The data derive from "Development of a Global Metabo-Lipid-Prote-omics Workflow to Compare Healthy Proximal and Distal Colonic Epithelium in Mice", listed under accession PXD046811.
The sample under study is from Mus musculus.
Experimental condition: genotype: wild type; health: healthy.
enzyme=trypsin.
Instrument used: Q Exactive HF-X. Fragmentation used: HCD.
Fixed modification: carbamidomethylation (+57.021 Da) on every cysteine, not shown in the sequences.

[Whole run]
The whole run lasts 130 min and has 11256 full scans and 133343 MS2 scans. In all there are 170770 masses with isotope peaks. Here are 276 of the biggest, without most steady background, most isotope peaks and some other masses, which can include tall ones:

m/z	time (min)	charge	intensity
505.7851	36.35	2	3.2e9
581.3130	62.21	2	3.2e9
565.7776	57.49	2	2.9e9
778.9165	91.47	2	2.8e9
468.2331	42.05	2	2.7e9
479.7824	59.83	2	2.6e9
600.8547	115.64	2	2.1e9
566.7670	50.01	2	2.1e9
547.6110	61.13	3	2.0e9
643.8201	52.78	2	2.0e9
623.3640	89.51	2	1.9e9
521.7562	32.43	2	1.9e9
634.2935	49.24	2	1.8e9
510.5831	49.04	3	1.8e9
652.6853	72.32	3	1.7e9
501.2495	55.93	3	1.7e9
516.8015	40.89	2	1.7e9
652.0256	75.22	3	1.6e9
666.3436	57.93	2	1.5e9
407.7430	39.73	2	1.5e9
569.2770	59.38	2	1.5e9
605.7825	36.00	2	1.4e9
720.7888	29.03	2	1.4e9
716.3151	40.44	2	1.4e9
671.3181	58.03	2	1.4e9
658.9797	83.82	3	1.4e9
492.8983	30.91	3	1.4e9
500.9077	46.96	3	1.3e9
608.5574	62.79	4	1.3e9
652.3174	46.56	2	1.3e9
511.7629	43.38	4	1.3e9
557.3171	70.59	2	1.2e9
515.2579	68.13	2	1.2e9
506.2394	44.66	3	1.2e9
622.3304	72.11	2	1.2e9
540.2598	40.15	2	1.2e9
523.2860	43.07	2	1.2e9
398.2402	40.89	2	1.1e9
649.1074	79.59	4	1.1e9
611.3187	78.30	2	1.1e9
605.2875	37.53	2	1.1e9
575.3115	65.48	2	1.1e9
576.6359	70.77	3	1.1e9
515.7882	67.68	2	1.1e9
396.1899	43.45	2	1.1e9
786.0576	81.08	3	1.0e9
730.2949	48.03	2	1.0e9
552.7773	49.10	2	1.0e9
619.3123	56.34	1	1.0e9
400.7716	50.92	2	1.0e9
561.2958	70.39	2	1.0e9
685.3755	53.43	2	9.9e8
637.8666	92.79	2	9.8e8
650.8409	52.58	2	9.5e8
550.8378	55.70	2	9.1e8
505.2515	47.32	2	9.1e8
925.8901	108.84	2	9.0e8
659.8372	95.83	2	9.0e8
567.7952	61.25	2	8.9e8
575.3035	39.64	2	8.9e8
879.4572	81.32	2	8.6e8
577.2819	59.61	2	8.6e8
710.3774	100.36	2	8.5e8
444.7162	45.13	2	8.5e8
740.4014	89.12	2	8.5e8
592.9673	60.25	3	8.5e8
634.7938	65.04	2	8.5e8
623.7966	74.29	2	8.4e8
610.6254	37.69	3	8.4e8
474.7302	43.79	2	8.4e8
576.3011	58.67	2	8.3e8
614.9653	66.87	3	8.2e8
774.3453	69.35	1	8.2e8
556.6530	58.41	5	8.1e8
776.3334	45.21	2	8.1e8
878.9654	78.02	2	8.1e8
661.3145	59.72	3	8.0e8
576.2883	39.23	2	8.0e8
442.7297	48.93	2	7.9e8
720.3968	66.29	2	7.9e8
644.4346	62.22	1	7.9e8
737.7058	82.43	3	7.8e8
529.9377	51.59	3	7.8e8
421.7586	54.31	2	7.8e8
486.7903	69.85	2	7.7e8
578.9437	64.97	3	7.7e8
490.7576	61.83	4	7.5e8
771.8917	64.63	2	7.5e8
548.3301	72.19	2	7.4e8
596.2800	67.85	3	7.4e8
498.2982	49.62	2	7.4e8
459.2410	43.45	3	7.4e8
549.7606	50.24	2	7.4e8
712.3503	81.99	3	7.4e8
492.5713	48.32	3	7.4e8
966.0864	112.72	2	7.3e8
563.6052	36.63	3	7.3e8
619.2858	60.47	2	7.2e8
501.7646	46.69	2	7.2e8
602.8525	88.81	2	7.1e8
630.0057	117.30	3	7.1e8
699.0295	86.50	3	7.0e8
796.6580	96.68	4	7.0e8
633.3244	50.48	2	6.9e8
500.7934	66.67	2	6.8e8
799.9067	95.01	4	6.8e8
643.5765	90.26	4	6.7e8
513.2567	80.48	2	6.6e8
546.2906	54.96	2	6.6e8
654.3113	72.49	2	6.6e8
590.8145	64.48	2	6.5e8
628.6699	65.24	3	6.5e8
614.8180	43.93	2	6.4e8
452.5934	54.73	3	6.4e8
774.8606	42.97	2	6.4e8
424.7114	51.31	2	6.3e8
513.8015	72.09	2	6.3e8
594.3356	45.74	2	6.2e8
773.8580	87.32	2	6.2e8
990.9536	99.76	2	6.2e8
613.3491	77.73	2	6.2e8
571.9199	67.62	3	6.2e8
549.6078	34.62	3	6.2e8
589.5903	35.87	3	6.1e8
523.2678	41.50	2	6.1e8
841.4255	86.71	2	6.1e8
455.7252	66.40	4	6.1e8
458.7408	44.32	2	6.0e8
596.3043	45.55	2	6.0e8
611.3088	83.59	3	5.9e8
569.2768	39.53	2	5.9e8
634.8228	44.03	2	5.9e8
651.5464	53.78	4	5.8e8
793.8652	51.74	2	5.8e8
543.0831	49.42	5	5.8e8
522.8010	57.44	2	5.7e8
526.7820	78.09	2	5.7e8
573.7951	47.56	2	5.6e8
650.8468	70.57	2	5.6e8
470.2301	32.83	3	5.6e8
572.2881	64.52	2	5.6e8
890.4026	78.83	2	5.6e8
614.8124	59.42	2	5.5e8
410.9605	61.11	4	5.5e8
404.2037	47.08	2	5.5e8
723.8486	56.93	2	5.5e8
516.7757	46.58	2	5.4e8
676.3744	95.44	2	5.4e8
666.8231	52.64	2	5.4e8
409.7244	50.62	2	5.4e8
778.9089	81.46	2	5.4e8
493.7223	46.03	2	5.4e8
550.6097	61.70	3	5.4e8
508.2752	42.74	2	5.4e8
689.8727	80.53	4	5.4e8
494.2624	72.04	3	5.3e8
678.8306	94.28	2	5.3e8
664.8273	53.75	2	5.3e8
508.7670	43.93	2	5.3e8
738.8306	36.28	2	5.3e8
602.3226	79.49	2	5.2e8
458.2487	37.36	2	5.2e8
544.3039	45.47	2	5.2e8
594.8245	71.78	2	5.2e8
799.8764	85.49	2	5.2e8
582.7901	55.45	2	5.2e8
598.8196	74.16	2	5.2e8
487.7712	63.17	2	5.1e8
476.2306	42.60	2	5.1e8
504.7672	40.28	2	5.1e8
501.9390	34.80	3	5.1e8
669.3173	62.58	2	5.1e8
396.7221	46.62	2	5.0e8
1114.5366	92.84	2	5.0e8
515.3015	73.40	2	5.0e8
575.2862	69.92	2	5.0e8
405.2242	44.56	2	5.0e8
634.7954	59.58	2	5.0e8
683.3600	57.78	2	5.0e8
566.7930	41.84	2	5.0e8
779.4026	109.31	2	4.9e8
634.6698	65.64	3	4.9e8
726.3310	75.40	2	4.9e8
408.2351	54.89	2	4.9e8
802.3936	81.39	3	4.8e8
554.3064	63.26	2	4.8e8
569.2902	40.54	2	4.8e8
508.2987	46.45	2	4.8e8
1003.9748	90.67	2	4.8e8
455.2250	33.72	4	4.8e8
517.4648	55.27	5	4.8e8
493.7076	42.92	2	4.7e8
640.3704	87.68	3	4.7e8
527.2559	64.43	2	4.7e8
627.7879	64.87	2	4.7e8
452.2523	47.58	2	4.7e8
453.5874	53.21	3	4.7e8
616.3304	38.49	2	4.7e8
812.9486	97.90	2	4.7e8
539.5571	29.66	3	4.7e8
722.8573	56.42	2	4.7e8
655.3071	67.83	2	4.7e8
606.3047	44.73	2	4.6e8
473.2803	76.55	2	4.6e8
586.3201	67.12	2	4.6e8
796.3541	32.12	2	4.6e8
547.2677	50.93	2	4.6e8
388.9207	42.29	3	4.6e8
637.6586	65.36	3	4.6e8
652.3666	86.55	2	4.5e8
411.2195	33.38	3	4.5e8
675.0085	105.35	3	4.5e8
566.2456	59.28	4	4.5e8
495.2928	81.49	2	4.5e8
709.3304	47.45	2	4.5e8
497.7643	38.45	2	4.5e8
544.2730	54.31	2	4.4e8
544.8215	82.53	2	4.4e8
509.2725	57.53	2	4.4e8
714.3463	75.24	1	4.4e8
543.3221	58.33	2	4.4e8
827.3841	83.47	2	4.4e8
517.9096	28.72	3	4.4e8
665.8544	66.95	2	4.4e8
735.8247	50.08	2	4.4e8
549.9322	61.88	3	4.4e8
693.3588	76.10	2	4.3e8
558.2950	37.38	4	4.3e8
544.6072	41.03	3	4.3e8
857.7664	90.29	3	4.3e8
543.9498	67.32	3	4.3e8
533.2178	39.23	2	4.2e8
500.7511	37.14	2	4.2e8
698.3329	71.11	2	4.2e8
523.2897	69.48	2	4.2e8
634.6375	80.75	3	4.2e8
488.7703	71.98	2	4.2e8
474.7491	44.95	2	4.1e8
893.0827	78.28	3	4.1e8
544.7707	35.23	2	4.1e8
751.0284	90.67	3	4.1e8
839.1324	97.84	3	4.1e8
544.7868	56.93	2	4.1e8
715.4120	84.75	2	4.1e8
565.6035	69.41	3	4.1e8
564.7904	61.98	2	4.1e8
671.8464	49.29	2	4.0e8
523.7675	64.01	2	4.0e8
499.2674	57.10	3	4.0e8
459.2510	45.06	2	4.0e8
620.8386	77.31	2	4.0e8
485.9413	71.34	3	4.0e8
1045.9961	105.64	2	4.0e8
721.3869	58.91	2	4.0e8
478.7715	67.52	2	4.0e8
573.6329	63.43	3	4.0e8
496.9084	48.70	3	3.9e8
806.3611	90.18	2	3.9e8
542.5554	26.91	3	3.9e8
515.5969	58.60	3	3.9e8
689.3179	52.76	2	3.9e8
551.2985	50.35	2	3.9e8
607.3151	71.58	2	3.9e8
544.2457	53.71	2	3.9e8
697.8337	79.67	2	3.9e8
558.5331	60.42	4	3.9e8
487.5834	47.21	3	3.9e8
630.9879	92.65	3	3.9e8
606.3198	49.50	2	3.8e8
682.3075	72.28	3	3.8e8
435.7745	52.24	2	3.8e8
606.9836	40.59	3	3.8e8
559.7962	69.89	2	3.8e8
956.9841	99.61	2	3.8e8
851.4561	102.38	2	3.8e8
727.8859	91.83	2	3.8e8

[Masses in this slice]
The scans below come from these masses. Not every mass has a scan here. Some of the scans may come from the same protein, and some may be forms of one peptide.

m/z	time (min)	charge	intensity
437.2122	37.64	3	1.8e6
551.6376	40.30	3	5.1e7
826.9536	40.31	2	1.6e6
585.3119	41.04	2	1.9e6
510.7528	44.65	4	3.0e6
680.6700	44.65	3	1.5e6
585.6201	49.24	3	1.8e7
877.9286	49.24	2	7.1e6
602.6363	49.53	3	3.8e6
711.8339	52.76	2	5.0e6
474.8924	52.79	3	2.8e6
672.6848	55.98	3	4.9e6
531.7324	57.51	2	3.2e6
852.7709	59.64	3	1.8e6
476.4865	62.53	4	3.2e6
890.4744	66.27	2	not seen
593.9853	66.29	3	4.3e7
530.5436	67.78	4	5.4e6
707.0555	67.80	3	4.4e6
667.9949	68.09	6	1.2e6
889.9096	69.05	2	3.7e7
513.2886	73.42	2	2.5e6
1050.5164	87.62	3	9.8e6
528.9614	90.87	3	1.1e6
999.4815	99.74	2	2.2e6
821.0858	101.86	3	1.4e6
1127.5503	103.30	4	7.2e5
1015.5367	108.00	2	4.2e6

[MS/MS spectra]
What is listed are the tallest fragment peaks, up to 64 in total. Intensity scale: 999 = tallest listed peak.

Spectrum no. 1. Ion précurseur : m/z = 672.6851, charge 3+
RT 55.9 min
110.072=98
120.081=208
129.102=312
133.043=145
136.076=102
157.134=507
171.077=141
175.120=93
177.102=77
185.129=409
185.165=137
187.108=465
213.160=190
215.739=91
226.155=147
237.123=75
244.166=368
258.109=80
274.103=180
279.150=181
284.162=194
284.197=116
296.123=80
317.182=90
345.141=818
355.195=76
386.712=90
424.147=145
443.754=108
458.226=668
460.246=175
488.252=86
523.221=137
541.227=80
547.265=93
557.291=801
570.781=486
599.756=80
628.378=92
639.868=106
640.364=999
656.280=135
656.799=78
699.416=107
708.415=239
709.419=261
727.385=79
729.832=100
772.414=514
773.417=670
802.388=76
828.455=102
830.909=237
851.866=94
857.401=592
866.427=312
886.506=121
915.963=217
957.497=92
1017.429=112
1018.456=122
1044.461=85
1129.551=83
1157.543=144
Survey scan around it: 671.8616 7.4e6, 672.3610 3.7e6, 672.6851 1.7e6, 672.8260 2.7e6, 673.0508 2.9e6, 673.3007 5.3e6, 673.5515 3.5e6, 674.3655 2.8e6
Assignment: no confident match

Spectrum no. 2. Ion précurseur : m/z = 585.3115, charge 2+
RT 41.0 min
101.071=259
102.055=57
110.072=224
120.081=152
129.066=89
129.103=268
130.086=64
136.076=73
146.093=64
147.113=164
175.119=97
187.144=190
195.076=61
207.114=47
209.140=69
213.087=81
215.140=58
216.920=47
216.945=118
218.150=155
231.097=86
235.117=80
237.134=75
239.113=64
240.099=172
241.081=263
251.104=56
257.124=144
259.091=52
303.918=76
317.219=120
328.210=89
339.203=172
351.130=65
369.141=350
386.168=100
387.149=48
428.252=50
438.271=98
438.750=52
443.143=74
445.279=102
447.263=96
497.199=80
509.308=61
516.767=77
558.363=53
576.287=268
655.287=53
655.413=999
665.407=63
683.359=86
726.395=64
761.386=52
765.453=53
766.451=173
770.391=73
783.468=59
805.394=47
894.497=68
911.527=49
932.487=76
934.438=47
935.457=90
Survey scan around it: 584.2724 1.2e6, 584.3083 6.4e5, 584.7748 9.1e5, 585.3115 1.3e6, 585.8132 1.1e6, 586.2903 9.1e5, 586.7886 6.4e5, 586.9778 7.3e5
Assignment: EEQQPLQVAK, almost certain, 99%
Protein: Synaptopodin-2 (Synpo2, E9Q1U2)
Labelled peaks:
655.413 y6
369.141 b3-H2O
129.103 y1-H2O
241.081 b2-H2O
101.071 imm(Q)
766.451 y7-NH3
339.203 int. QPL
147.113 y1
218.150 y2
257.124 int. QQ
317.219 y3
445.279 y4
386.168 int. EQQ
438.271 int. PLQV
935.457 b8-NH3
328.210 y6++
231.097 a2
497.199 b4-H2O
894.497 y8-NH3
130.086 y1-NH3
509.308 int. PLQVA
783.468 y7
102.055 a1
558.363 y5
259.091 b2
428.252 y4-NH3
911.527 y8
387.149 b3

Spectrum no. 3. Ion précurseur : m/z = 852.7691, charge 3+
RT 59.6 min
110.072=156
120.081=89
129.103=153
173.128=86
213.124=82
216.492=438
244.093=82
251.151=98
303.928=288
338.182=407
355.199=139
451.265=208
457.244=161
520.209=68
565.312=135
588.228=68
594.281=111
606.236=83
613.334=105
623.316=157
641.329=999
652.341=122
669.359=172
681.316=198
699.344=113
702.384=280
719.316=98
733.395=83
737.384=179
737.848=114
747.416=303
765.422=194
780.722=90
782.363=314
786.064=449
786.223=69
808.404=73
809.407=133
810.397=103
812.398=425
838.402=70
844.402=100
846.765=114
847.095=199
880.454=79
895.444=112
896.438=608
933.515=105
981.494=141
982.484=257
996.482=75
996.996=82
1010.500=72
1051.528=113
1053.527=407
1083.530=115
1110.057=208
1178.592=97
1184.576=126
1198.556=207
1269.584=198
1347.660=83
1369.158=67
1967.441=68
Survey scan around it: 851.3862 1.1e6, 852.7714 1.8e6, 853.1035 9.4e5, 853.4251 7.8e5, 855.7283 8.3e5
Assignment: TVHINSIPAPEKADTSLTSSTSSGR, almost certain, 99%
Protein: Synaptopodin-2 (Synpo2, E9Q1U2)
Labelled peaks:
896.438 y18++
786.064 y23+++
812.398 y16++
1053.527 y21++
338.182 b3
782.363 y8
747.416 b7-H2O
982.484 y10
451.265 b4
1110.057 y22++
1198.556 y12
847.095 prec-NH3+++
681.316 y7
1269.584 y13
765.422 b7
737.384 b14++
110.072 imm(H)
355.199 int. PEK
565.312 b5
652.341 b6
1083.530 y11
846.765 prec-H2O+++
699.344 y14++
895.444 y9
594.281 y6
933.515 b9
251.151 int. HI
1178.592 y23++
173.128 a2
996.482 y20++

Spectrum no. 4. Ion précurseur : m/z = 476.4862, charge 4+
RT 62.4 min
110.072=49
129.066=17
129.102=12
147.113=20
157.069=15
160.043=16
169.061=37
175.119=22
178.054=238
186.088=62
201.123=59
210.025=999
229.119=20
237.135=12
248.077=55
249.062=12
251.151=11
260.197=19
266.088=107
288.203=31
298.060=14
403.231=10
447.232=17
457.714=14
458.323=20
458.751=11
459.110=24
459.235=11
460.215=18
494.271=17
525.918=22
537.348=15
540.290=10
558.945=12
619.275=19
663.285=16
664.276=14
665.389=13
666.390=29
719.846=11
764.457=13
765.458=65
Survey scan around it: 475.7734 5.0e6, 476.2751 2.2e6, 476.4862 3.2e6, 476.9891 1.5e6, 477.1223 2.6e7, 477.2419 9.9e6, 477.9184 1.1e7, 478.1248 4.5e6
Assignment: DLVHLSHTMLHGDGTNR, highly likely, 90%
Protein: Carnitine O-palmitoyltransferase 2, mitochondrial (Cpt2, P52825)
Labelled peaks:
201.123 a2
110.072 imm(H)
525.918 y14+++
175.119 y1
229.119 b2
619.275 y6
447.232 y4
558.945 y15+++
719.846 y13++

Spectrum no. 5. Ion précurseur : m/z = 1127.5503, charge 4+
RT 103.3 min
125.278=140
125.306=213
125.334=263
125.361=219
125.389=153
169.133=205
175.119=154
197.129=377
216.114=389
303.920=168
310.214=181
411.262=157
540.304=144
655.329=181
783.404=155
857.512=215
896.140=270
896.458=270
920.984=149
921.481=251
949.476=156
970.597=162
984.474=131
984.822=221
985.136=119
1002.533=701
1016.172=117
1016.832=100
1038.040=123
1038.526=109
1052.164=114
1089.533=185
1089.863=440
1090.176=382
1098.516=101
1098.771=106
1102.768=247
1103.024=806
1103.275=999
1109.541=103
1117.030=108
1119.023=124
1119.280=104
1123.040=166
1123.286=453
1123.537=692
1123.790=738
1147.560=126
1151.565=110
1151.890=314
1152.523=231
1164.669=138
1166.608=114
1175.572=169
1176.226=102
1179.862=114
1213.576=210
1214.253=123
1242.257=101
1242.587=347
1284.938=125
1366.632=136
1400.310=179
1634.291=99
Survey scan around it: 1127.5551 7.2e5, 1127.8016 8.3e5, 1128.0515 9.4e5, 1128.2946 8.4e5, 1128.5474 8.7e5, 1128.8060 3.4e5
Assignment: VPLTEDQSNAWGYAECPKEEQAPPMLGSQEGHLVEEVILR, almost certain, 99%
Protein: Synaptopodin-2 (Synpo2, E9Q1U2)
Labelled peaks:
1123.790 prec-NH3++++ 2nd isotope
1002.533 y18++
1123.537 prec-NH3++++ isotope
1123.286 prec-NH3++++
1089.863 y29+++ isotope
197.129 b2
1242.587 y33+++ isotope
1151.890 y30+++ isotope
896.140 y24+++
857.512 y7
169.133 a2
1089.533 y29+++
655.329 b6
310.214 b3
1123.040 prec-H2O++++
970.597 y8
411.262 b4
949.476 y25+++
783.404 y14++
175.119 y1
540.304 b5
1164.669 y10
984.474 b9
1284.938 y34+++
1038.040 y19++
1016.172 y27+++
1166.608 y21++
1179.862 b32+++
1151.565 y30+++
1242.257 y33+++

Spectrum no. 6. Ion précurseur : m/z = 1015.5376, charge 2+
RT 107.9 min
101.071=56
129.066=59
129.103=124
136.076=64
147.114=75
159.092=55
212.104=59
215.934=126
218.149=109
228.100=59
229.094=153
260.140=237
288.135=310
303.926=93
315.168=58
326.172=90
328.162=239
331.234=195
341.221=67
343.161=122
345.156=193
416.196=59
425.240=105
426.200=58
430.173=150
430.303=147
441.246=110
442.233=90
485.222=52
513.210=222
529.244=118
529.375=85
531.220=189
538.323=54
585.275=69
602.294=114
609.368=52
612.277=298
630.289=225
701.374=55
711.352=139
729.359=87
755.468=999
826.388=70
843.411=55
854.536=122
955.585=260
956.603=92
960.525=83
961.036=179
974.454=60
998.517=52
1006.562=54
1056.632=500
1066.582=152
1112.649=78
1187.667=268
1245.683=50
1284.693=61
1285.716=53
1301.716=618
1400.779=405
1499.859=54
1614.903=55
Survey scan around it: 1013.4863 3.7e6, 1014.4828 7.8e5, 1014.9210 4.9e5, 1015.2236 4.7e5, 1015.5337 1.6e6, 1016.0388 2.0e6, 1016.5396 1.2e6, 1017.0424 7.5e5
Assignment: TWGADVVNMTTVPEVVLAK, almost certain, 99%
Protein: S-methyl-5'-thioadenosine phosphorylase (Mtap, Q9CQ65)
Labelled peaks:
755.468 y7
1301.716 y12
1056.632 y10
1400.779 y13
288.135 b2
612.277 b6-H2O
1187.667 y11
955.585 y9
260.140 a2
630.289 b6
513.210 b5-H2O
331.234 y3
345.156 b3
531.220 b5
430.173 int. WGAD
430.303 y4
711.352 b7-H2O
129.103 y1-H2O
854.536 y8
343.161 int. GADV
602.294 a6
218.149 y2
425.240 int. VPEV
326.172 int. VPE
729.359 b7
529.375 y5
147.114 y1
826.388 b8-NH3
1284.693 y12-NH3
974.454 b9
129.066 int. GA
416.196 b4
101.071 int. GA-CO
1614.903 y15
159.092 imm(W)
843.411 b8
1499.859 y14
538.323 int. PEVVL

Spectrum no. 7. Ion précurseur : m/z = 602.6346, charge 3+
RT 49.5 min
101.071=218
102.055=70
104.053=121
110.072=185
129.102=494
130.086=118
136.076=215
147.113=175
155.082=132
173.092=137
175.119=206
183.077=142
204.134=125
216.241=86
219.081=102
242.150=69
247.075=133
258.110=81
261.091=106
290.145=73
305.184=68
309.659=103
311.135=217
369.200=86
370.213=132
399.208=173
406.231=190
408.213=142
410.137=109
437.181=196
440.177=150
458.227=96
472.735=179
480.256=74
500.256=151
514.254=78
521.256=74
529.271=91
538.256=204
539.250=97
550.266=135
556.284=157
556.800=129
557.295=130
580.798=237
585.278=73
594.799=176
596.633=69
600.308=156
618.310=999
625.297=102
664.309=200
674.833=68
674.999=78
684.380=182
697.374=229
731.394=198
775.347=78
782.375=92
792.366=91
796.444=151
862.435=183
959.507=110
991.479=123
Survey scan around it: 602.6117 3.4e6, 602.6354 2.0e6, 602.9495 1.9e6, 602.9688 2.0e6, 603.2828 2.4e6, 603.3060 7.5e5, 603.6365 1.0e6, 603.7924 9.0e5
Assignment: LNRGDKMEMLPDTTGK, almost certain, 99%
Protein: Synaptopodin-2 (Synpo2, E9Q1U2)
Labelled peaks:
618.310 y6
129.102 y1-H2O
538.256 b9++
731.394 y7
406.231 y4
862.435 y8
684.380 b6
472.735 b8++
594.799 b10++
147.113 y1
399.208 b7-H2O++
556.284 b5
408.213 b7++
204.134 y2
991.479 y9
104.053 imm(M)
130.086 y1-NH3
261.091 int. ME
309.659 y6++
521.256 y5
102.055 imm(E)
596.633 prec-H2O+++
305.184 y3
Probably mixed in: DMYVNTIGHR (2+), giving y1 175.119, b2 247.075, y3 369.200, b3 410.137, y6 697.374, y7 796.444, y8 959.507

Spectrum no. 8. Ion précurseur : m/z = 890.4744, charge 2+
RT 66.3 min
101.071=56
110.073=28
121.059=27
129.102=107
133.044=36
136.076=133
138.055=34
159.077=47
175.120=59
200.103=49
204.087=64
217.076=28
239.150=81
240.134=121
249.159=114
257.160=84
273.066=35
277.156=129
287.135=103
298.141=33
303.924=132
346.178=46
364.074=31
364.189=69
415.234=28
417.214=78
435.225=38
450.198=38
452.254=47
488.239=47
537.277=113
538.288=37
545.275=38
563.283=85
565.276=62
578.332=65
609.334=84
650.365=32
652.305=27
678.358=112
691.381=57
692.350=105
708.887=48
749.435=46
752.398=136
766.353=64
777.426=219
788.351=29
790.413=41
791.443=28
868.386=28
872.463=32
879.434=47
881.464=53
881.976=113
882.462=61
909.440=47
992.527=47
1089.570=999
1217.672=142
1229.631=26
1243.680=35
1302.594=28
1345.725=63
Assignment: YLSAQKPLLNDSQFR, almost certain, 99%
Protein: Carnitine O-palmitoyltransferase 2, mitochondrial (Cpt2, P52825)
Labelled peaks:
1089.570 y9
1217.672 y10
752.398 y13++
136.076 imm(Y)
277.156 b2
249.159 a2
881.976 prec-NH3++
537.277 y4
287.135 int. SAQ
563.283 b5
609.334 y10++
257.160 int. QK
417.214 b4-H2O
364.189 b3
766.353 y6
1345.725 y11
175.120 y1
691.381 b6
101.071 imm(Q)
881.464 prec-H2O++
200.103 int. AQ
708.887 y12++
992.527 y8
159.077 int. SA
879.434 y7
346.178 b3-H2O
435.225 b4
545.275 b5-H2O
1243.680 b11
415.234 int. SAQK
652.305 y5

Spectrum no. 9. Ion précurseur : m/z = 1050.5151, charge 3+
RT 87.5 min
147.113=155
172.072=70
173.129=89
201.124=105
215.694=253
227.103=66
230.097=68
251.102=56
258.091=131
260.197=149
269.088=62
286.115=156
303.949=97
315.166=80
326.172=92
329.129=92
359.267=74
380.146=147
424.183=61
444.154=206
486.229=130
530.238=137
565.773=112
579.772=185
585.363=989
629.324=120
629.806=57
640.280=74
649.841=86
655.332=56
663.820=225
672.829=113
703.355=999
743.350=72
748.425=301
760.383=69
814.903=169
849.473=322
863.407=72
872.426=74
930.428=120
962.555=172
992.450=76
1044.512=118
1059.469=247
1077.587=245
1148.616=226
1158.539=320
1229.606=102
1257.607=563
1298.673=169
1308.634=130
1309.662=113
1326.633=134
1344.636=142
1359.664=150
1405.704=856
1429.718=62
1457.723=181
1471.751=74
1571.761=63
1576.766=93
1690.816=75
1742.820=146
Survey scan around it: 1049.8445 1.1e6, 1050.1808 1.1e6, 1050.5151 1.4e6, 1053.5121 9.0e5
Assignment: ASGSGLREGDEVVSINGNPCADLTYPEVIK picked at isotope +2, almost certain, 99%
Protein: Synaptopodin-2 (Synpo2, E9Q1U2)
Labelled peaks:
703.355 y12++
585.363 y5
1405.704 y12
1257.607 b13
849.473 y7
1158.539 b12
748.425 y6
1059.469 b11
1077.587 y9
1148.616 y10
663.820 b14-H2O++
444.154 int. PCAD
579.772 b12++
1457.723 b15
962.555 y8
814.903 b17++
286.115 int. NGN
147.113 y1
260.197 y2
1742.820 b18
1344.636 b14
530.238 b11++
1326.633 b14-H2O
258.091 int. PC
1308.634 y11
930.428 b10
672.829 b14++
201.124 int. SI
1229.606 a13
1576.766 y14
326.172 int. PEV
329.129 int. PCA
173.129 int. SI-CO
315.166 b7++
1690.816 y15
359.267 y3
863.407 b18-NH3++
172.072 int. NG
760.383 y13++
230.097 int. PC-CO
227.103 int. PE
1571.761 b16

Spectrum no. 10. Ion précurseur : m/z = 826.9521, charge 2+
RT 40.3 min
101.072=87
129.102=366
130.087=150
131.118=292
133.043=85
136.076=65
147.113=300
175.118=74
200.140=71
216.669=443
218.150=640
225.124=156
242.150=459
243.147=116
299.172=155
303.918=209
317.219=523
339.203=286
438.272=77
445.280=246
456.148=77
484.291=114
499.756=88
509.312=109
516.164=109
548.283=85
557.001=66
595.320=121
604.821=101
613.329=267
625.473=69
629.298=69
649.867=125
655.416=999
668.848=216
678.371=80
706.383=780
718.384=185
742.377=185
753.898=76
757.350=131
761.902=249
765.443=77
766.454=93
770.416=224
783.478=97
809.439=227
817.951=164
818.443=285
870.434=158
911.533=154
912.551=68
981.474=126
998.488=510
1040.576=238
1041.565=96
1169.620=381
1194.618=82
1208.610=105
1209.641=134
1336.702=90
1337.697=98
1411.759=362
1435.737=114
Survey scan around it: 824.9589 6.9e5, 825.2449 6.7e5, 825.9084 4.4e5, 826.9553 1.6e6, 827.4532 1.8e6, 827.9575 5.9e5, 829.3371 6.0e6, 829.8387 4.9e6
Relative to scan 2, the neutral mass is about 483.28 Da heavier. The peaks in common include scan 2's y1, y2, y3, y4, y6, y7 and y8. Shifted by that mass: scan 2's b2 to 742.377 (b7 here), b3 to 870.434 (b8 here).
Assignment: LQGGKEEQQPLQVAK, almost certain, 99%
Protein: Synaptopodin-2 (Synpo2, E9Q1U2)
Labelled peaks:
655.416 y6
706.383 y13++
218.150 y2
317.219 y3
998.488 b9
242.150 b2
1169.620 y10
129.102 y1-H2O
1411.759 y13
147.113 y1
339.203 int. QPL
818.443 prec-NH3++
613.329 b6
761.902 y14-NH3++
445.280 y4
1040.576 y9
770.416 y14++
668.848 b12++
742.377 b7
718.384 b13++
817.951 prec-H2O++
870.434 b8
225.124 b2-NH3
299.172 b3
911.533 y8
130.087 y1-NH3
981.474 b9-NH3
595.320 b6-H2O
243.147 int. GGK
484.291 b5
1435.737 b13
509.312 int. PLQVA
1208.610 b11
604.821 b11++
1337.697 y12-NH3
783.478 y7
766.454 y7-NH3
1336.702 b12
499.756 b9++
101.072 imm(Q)
548.283 b10++
438.272 int. PLQV
753.898 b14++
200.140 y2-H2O

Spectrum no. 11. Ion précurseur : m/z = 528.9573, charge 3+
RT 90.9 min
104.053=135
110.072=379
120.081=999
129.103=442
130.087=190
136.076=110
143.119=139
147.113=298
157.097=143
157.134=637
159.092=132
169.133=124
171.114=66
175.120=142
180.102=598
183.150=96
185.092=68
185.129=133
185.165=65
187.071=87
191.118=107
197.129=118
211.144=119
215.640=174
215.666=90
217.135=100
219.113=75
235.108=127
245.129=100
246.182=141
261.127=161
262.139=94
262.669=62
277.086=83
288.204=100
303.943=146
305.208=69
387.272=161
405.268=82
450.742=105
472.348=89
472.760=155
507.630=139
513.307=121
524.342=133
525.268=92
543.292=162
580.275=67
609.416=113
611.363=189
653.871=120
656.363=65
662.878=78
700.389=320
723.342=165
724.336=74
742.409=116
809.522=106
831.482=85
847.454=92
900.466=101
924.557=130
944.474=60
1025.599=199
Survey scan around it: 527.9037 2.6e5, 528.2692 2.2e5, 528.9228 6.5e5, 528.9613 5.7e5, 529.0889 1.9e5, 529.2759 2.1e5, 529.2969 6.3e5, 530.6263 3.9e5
Assignment: LM(+15.99)EGITDSLHLLVK, highly likely, 90%
Protein: Synaptopodin-2 (Synpo2, E9Q1U2)
Labelled peaks:
129.103 y1-H2O
110.072 imm(H)
147.113 y1
1025.599 y9
130.087 y1-NH3
261.127 b2
246.182 y2
507.630 prec-CH4SO+++
104.053 imm(M)
924.557 y8
513.307 y9++
653.871 y12-H2O++
197.129 b2-CH4SO
609.416 y5
809.522 y7
472.348 y4
405.268 y7++
662.878 y12++
305.208 y5++

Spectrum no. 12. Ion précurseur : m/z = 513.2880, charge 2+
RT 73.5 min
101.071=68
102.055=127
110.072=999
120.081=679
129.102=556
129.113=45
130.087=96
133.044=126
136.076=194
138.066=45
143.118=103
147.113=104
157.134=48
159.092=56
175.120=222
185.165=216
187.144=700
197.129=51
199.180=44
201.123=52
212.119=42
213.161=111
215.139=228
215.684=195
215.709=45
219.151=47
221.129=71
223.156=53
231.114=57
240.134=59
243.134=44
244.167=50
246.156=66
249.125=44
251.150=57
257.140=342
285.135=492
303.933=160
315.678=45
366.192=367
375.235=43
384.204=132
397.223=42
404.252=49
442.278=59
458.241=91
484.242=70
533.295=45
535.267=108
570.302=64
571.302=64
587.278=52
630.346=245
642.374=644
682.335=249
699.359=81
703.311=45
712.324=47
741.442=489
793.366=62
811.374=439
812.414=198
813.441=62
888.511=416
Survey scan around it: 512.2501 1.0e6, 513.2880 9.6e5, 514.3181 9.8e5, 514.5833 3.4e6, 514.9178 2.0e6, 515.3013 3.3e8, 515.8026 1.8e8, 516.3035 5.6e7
Assignment: not identified

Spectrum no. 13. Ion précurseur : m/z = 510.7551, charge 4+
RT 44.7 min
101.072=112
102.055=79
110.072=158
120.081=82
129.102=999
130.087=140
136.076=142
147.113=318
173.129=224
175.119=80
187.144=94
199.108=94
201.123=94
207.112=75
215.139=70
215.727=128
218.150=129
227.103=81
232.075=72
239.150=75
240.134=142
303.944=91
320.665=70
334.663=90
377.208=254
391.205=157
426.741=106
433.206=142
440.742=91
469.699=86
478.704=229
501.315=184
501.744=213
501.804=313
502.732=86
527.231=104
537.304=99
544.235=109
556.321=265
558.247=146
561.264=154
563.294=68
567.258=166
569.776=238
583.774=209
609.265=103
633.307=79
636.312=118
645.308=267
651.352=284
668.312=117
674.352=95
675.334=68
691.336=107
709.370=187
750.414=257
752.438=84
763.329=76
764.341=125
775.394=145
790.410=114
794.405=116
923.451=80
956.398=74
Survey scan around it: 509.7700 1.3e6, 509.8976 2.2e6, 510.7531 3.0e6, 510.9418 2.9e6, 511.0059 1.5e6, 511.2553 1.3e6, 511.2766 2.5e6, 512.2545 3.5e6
Assignment: ERHQCTSGPIVTLQGNDK, highly likely, 90%
Protein: Synaptopodin-2 (Synpo2, E9Q1U2)
Labelled peaks:
129.102 y1-H2O
147.113 y1
478.704 b8++
583.774 b10++
110.072 imm(H)
561.264 y5
775.394 y7
433.206 y4
130.087 y1-NH3
101.072 imm(Q)
544.235 y5-NH3
527.231 b9++
674.352 y6
469.699 b8-H2O++
633.307 b11++
102.055 a1
956.398 b8

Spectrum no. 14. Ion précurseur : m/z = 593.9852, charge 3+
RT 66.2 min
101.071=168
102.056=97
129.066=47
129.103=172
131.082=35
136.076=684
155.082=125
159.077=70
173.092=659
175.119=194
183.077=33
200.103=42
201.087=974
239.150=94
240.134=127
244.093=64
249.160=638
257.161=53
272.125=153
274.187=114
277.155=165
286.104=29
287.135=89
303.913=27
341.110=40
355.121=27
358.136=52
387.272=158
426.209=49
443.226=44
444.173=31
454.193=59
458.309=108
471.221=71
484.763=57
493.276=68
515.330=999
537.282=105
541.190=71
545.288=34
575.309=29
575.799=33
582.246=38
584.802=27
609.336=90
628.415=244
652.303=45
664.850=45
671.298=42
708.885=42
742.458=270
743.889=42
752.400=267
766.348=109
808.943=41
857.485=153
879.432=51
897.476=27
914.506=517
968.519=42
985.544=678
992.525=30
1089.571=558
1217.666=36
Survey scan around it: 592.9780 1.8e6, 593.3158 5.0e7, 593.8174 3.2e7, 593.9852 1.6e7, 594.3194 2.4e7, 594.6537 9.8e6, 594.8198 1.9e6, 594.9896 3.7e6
Same neutral mass as scan 8, at another charge and at about the same time. Recurring here: scan 8's y6, y7, y8, y9, y10, y10++, y12++ and y13++.
Assignment: YLSAQKPLLNDSQFR, almost certain, 99%
Protein: Carnitine O-palmitoyltransferase 2, mitochondrial (Cpt2, P52825)
Labelled peaks:
136.076 imm(Y)
249.160 a2
1089.571 y9
752.400 y13++
175.119 y1
101.071 imm(Q)
277.155 b2
766.348 y6
537.282 y4
609.336 y10++
287.135 int. SAQ
879.432 y7
664.850 y11-NH3++
652.303 y5
743.889 y13-NH3++
708.885 y12++
808.943 y14++
1217.666 y10
545.288 y9++
992.525 y8

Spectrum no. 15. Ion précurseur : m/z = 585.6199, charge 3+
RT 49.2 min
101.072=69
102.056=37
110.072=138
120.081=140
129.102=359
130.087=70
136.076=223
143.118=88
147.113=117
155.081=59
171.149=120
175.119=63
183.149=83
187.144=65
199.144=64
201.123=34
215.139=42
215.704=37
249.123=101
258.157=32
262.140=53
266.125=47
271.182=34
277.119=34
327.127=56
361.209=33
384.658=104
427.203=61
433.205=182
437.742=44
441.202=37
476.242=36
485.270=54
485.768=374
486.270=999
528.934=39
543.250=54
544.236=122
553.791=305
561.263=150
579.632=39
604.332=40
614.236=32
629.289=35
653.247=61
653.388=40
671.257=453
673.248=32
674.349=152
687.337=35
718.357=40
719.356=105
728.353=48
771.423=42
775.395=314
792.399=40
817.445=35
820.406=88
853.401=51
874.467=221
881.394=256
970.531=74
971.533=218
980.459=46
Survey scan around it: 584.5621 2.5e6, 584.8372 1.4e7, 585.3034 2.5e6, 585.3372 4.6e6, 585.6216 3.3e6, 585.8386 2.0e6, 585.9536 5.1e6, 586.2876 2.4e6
Against scan 13, the neutral mass is about 285.15 Da lighter. The peaks in common include that scan's y1, y4, y5, y6 and y7. Moved by the same mass, divided by the ion's charge: that scan's b8 to 671.257 (b6 here), b9++ to 384.658 (b7++ here), b10++ to 441.202 (b8++ here).
Assignment: HQCTSGPIVTLQGNDK, almost certain, 99%
Protein: Synaptopodin-2 (Synpo2, E9Q1U2)
Labelled peaks:
671.257 b6
485.768 y9-NH3++
129.102 y1-H2O
775.395 y7
881.394 b8
874.467 y8
433.205 y4
674.349 y6
561.263 y5
110.072 imm(H)
544.236 y5-NH3
147.113 y1
384.658 b7++
130.087 y1-NH3
101.072 imm(Q)
187.144 int. TL-CO
653.247 b6-H2O
155.081 int. GP
327.127 b6-H2O++
485.270 y9-H2O++
543.250 y5-H2O
262.140 y2
853.401 a8
266.125 b2
980.459 b9
215.139 int. TL
441.202 b8++
201.123 int. VT
614.236 b5

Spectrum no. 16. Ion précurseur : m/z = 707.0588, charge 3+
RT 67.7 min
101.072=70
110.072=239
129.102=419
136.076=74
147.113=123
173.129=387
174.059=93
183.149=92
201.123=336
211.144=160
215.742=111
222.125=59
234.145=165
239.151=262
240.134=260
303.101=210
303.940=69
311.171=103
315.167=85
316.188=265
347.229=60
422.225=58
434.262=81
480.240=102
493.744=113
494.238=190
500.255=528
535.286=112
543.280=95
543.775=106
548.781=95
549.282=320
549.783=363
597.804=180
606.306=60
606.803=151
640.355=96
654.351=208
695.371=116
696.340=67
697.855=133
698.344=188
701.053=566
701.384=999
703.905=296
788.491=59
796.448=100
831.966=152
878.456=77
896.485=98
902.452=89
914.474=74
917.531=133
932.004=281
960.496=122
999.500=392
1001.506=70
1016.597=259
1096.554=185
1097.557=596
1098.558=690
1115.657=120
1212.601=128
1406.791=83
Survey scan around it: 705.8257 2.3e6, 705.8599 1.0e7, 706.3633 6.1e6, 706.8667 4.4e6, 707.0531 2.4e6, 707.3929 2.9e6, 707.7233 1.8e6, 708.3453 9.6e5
Assignment: QKAEAGQPGHVVELQLSLSK, almost certain, 99%
Protein: Synaptopodin-2 (Synpo2, E9Q1U2)
Labelled peaks:
701.384 prec-NH3+++
701.053 prec-H2O+++
129.102 y1-H2O
703.905 y13++
932.004 y18++
239.151 b2-H2O
240.134 b2-NH3
1016.597 y9
110.072 imm(H)
494.238 b10-NH3++
234.145 y2
831.966 y16++
917.531 y8
147.113 y1
493.744 b10-H2O++
543.775 b11-NH3++
311.171 b3-NH3
796.448 y15++
896.485 y17++
543.280 b11-H2O++
1406.791 y13
434.262 y4
878.456 b17-NH3++
101.072 a1
347.229 y3
788.491 y7
Probably mixed in: SLNPSTEFISSTK (2+), giving b2 201.123, b3 315.167, y4 422.225, y9 999.500, y10 1096.554

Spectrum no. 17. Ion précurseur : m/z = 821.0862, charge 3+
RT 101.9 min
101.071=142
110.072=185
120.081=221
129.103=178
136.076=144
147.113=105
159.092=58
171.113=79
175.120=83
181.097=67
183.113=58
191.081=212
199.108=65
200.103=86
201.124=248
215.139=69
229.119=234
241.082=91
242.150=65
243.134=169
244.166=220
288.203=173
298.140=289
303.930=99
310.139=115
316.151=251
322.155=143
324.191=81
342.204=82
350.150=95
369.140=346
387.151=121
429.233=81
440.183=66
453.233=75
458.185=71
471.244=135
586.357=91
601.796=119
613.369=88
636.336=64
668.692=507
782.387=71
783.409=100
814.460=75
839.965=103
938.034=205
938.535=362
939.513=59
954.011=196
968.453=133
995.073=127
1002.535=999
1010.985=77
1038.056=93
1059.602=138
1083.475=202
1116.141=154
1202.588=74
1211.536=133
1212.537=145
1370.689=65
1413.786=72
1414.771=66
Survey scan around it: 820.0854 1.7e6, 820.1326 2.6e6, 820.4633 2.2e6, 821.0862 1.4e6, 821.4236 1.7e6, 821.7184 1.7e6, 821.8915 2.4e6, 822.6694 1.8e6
Relative to scan 5, the neutral mass is about 2045.94 Da lighter. The peaks in common include that scan's y1, y14++, y18++ and y19++.
Assignment: EEQAPPMLGSQEGHLVEEVILR, highly likely, 90%
Protein: Synaptopodin-2 (Synpo2, E9Q1U2)
Labelled peaks:
1002.535 y18++
369.140 b3-H2O
954.011 y17++
110.072 imm(H)
288.203 y2
101.071 imm(Q)
471.244 int. LVEE
387.151 b3
839.965 y15++
783.409 y14++
1038.056 y19++
241.082 b2-H2O
175.120 y1
342.204 int. LVE
324.191 int. LVE-H2O
458.185 b4
440.183 b4-H2O
Probably mixed in: DSLLQDGEFTMDLR (2+), giving b3 316.151, b4 429.233, y6 782.387, y8 968.453, y9 1083.475, y10 1211.536

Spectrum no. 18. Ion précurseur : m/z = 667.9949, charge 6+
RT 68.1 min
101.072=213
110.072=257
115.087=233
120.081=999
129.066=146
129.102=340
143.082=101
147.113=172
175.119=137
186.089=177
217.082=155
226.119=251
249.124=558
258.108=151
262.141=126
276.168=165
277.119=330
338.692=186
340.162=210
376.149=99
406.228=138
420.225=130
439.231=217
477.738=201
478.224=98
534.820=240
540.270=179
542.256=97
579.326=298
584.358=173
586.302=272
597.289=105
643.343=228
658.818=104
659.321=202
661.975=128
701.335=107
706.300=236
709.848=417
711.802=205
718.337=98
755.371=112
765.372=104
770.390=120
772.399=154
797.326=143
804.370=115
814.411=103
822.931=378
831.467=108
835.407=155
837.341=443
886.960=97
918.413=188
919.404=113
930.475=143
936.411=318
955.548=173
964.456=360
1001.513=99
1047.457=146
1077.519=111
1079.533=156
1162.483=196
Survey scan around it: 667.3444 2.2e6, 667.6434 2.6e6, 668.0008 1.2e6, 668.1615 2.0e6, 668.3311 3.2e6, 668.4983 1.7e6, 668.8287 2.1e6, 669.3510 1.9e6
Assignment: FEGQFSINKVPGNFHVSTHSATAQPQNPDMTHTIHK, about even, 60%
Protein: Endoplasmic reticulum-Golgi intermediate compartment protein 1 (Ergic1, Q9DC16), if the peptide is right
Labelled peaks:
120.081 imm(F)
249.124 a2
129.102 y1-H2O
277.119 b2
110.072 imm(H)
101.072 imm(Q)
340.162 int. PQN
540.270 y9++
147.113 y1
1079.533 y9
597.289 y10++

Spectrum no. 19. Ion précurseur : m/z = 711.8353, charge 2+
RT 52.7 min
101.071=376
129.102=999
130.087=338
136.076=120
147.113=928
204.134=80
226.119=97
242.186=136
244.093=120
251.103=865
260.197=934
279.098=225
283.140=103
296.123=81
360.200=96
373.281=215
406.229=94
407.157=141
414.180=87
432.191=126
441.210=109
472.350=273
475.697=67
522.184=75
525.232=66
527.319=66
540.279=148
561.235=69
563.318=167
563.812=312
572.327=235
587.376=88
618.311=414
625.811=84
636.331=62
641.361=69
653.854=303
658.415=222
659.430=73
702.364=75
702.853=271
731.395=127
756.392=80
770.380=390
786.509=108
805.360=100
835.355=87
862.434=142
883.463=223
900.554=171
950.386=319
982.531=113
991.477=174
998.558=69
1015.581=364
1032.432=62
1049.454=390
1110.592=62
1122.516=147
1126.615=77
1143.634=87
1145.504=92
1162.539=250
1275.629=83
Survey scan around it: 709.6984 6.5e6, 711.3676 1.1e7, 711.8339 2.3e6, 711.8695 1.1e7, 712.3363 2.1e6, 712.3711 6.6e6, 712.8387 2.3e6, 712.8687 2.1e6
Compared with scan 7, the neutral mass is about 383.23 Da lighter. Recurring here: scan 7's y1, y2, y4, y6, y7, y8 and y9.
Assignment: GDKMEMLPDTTGK, almost certain, 99%
Protein: Synaptopodin-2 (Synpo2, E9Q1U2)
Labelled peaks:
129.102 y1-H2O
147.113 y1
618.311 y6
130.087 y1-NH3
991.477 y9
1122.516 y10
862.434 y8
731.395 y7
432.191 b4
283.140 b3-H2O
805.360 b7
406.229 y4
414.180 b4-H2O
625.811 y11++
204.134 y2
561.235 b5
Probably mixed in: DYQDNKADVILK (2+), giving y2 260.197, b2 279.098, y3 373.281, b3 407.157, y4 472.350, b4 522.184, y5 587.376, y6 658.415, y7 786.509, b7 835.355, y8 900.554, b8 950.386, y9 1015.581, b9 1049.454, y10 1143.634, b10 1162.539, b11 1275.629

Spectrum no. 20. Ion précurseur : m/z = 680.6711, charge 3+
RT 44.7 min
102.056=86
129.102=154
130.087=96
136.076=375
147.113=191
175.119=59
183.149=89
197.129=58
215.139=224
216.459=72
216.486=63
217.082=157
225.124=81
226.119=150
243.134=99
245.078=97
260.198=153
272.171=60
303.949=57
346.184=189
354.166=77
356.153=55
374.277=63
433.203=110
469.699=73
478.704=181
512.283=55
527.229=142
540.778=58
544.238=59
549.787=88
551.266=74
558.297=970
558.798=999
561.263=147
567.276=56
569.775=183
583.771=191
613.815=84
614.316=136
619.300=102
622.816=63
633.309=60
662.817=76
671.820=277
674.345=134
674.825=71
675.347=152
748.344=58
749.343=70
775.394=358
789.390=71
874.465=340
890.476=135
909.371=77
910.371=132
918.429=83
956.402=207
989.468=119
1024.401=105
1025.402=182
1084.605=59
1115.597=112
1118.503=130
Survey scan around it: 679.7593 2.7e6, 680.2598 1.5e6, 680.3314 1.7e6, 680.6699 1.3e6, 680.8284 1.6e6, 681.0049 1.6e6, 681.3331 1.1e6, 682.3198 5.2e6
The same neutral mass as scan 13, at another charge and at about the same time. The peaks in common include that scan's b9++, b10++, b11++, y1, y4, y5, y6 and y7.
Assignment: ERHQCTSGPIVTLQGNDK, almost certain, 99%
Protein: Synaptopodin-2 (Synpo2, E9Q1U2)
Labelled peaks:
775.394 y7
874.465 y8
956.402 b8
583.771 b10++
147.113 y1
478.704 b8++
129.102 y1-H2O
561.263 y5
527.229 b9++
674.345 y6
433.203 y4
130.087 y1-NH3
102.056 a1
551.266 b4
469.699 b8-H2O++
674.825 b12-H2O++
633.309 b11++
1084.605 y10
544.238 y5-NH3
356.153 b5++

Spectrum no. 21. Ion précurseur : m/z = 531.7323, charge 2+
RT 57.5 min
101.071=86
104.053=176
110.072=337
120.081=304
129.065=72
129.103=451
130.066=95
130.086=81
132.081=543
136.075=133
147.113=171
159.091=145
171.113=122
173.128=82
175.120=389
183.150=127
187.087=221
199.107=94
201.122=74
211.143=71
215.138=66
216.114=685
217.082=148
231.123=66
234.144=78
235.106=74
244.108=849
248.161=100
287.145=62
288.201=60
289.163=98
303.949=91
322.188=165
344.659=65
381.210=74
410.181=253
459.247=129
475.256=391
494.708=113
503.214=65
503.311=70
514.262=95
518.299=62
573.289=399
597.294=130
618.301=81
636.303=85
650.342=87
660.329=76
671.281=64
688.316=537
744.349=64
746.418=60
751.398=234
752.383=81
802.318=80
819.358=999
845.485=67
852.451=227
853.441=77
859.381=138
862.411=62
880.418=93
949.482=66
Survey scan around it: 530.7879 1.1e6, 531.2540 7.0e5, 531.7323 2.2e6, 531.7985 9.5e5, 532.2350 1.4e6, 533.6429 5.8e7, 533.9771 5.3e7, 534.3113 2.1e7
Assignment: GWMDNHFR, almost certain, 99%
Protein: Apolipoprotein C-III (Apoc3, P33622)
Labelled peaks:
819.358 y6
244.108 b2
216.114 a2
688.316 y5
573.289 y4
175.120 y1
110.072 imm(H)
120.081 imm(F)
410.181 y6++
104.053 imm(M)
322.188 y2
159.091 imm(W)
459.247 y3
494.708 y7-NH3++
503.214 y7++
344.659 y5++
671.281 y5-NH3
287.145 y4++

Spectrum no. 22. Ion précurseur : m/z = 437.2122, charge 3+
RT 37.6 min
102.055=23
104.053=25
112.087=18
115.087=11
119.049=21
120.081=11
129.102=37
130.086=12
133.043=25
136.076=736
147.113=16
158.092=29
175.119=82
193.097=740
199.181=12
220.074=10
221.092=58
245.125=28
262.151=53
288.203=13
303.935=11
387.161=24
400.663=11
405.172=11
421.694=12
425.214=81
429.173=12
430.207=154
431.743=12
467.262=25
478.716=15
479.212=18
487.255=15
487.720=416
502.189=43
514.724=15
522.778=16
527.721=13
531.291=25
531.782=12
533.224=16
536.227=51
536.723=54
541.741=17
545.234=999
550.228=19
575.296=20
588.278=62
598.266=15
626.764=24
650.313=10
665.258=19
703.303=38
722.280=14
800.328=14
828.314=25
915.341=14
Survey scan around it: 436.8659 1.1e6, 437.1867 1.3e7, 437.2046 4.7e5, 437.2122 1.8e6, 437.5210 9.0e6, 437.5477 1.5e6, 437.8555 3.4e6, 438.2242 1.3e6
Assignment: CSEAFVREPSK, highly likely, 90%
Protein: Carnitine O-palmitoyltransferase 2, mitochondrial (Cpt2, P52825)
Labelled peaks:
129.102 y1-H2O
133.043 a1
467.262 y8++
102.055 imm(E)
575.296 y10++
112.087 imm(R-NH3)
522.778 y9-H2O++
147.113 y1
531.782 y9++
130.086 y1-NH3
431.743 y7++
120.081 imm(F)
220.074 a2

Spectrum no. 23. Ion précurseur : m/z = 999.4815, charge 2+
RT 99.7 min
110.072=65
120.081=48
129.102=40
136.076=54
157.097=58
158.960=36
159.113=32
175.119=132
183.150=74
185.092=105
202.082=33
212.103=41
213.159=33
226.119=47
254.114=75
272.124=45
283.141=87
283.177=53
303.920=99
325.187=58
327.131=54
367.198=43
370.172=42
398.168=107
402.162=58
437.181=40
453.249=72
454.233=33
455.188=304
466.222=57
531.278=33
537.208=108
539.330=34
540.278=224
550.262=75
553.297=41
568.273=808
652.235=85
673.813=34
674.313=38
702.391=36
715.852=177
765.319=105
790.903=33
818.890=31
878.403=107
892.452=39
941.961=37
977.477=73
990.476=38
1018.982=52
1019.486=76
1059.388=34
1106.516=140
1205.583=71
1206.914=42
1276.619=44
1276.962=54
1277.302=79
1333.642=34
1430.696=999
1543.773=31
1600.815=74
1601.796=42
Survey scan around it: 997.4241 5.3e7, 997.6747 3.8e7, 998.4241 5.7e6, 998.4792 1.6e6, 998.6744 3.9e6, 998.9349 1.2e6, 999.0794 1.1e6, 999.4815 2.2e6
Assignment: DPGGAGLPQVEVILDCSDR, almost certain, 99%
Protein: Synaptopodin-2 (Synpo2, E9Q1U2)
Labelled peaks:
1430.696 y12
568.273 b7
455.188 b6
540.278 a7
715.852 y12++
1106.516 y9
175.119 y1
537.208 y4
398.168 b5
878.403 y7
765.319 y6
185.092 a2
283.141 int. PGGA
652.235 y5
550.262 b7-H2O
977.477 y8
453.249 int. PGGAGL
1205.583 y10
325.187 int. PQV
327.131 b4
226.119 int. PQ
370.172 a5
212.103 int. PGG
553.297 int. PQVEV
437.181 b6-H2O
892.452 b10
990.476 prec-H2O++
1333.642 y11
454.233 int. PQVE
213.159 int. VI
1543.773 y13

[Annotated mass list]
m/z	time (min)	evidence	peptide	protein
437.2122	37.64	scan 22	CSEAFVREPSK	Cpt2
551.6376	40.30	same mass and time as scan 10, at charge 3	LQGGKEEQQPLQVAK	Synpo2
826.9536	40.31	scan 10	LQGGKEEQQPLQVAK	Synpo2
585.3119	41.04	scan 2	EEQQPLQVAK	Synpo2
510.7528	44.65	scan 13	ERHQCTSGPIVTLQGNDK	Synpo2
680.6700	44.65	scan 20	ERHQCTSGPIVTLQGNDK	Synpo2
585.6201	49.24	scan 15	HQCTSGPIVTLQGNDK	Synpo2
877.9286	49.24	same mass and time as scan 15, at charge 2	HQCTSGPIVTLQGNDK	Synpo2
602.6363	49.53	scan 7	LNRGDKMEMLPDTTGK	Synpo2
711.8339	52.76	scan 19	GDKMEMLPDTTGK	Synpo2
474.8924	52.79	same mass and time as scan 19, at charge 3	GDKMEMLPDTTGK	Synpo2
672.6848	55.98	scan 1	unassigned	-
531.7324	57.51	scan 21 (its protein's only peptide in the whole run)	GWMDNHFR	Apoc3 (rests on one peptide)
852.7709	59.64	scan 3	TVHINSIPAPEKADTSLTSSTSSGR	Synpo2
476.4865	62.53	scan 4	DLVHLSHTMLHGDGTNR	Cpt2
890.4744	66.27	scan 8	YLSAQKPLLNDSQFR	Cpt2
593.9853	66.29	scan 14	YLSAQKPLLNDSQFR	Cpt2
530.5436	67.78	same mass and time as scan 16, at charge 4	QKAEAGQPGHVVELQLSLSK	Synpo2
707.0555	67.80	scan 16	QKAEAGQPGHVVELQLSLSK	Synpo2
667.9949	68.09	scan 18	FEGQFSINKVPGNFHVSTHSATAQPQNPDMTHTIHK (uncertain)	Ergic1, if the peptide is right
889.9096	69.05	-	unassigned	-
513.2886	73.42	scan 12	unassigned	-
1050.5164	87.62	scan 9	ASGSGLREGDEVVSINGNPCADLTYPEVIK picked at isotope +2	Synpo2
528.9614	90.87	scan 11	LM(+15.99)EGITDSLHLLVK	Synpo2
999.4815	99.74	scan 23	DPGGAGLPQVEVILDCSDR	Synpo2
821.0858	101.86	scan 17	EEQAPPMLGSQEGHLVEEVILR	Synpo2
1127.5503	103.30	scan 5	VPLTEDQSNAWGYAECPKEEQAPPMLGSQEGHLVEEVILR	Synpo2
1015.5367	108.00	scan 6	TWGADVVNMTTVPEVVLAK	Mtap

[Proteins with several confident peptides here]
- Scans 2, 3, 5, 7, 9, 10, 11, 13, 15, 16, 17, 19, 20 and 23: 13 peptides of Synaptopodin-2 (Synpo2, E9Q1U2). These scans cover residues 21-35, 42-85, 140-217, 232-256, 265-283 and 468-483 of its 1257 residues.
- Scans 4, 8, 14 and 22: 3 peptides of Carnitine O-palmitoyltransferase 2, mitochondrial (Cpt2, P52825). These scans cover residues 64-78, 334-350 and 512-522 of its 658 residues.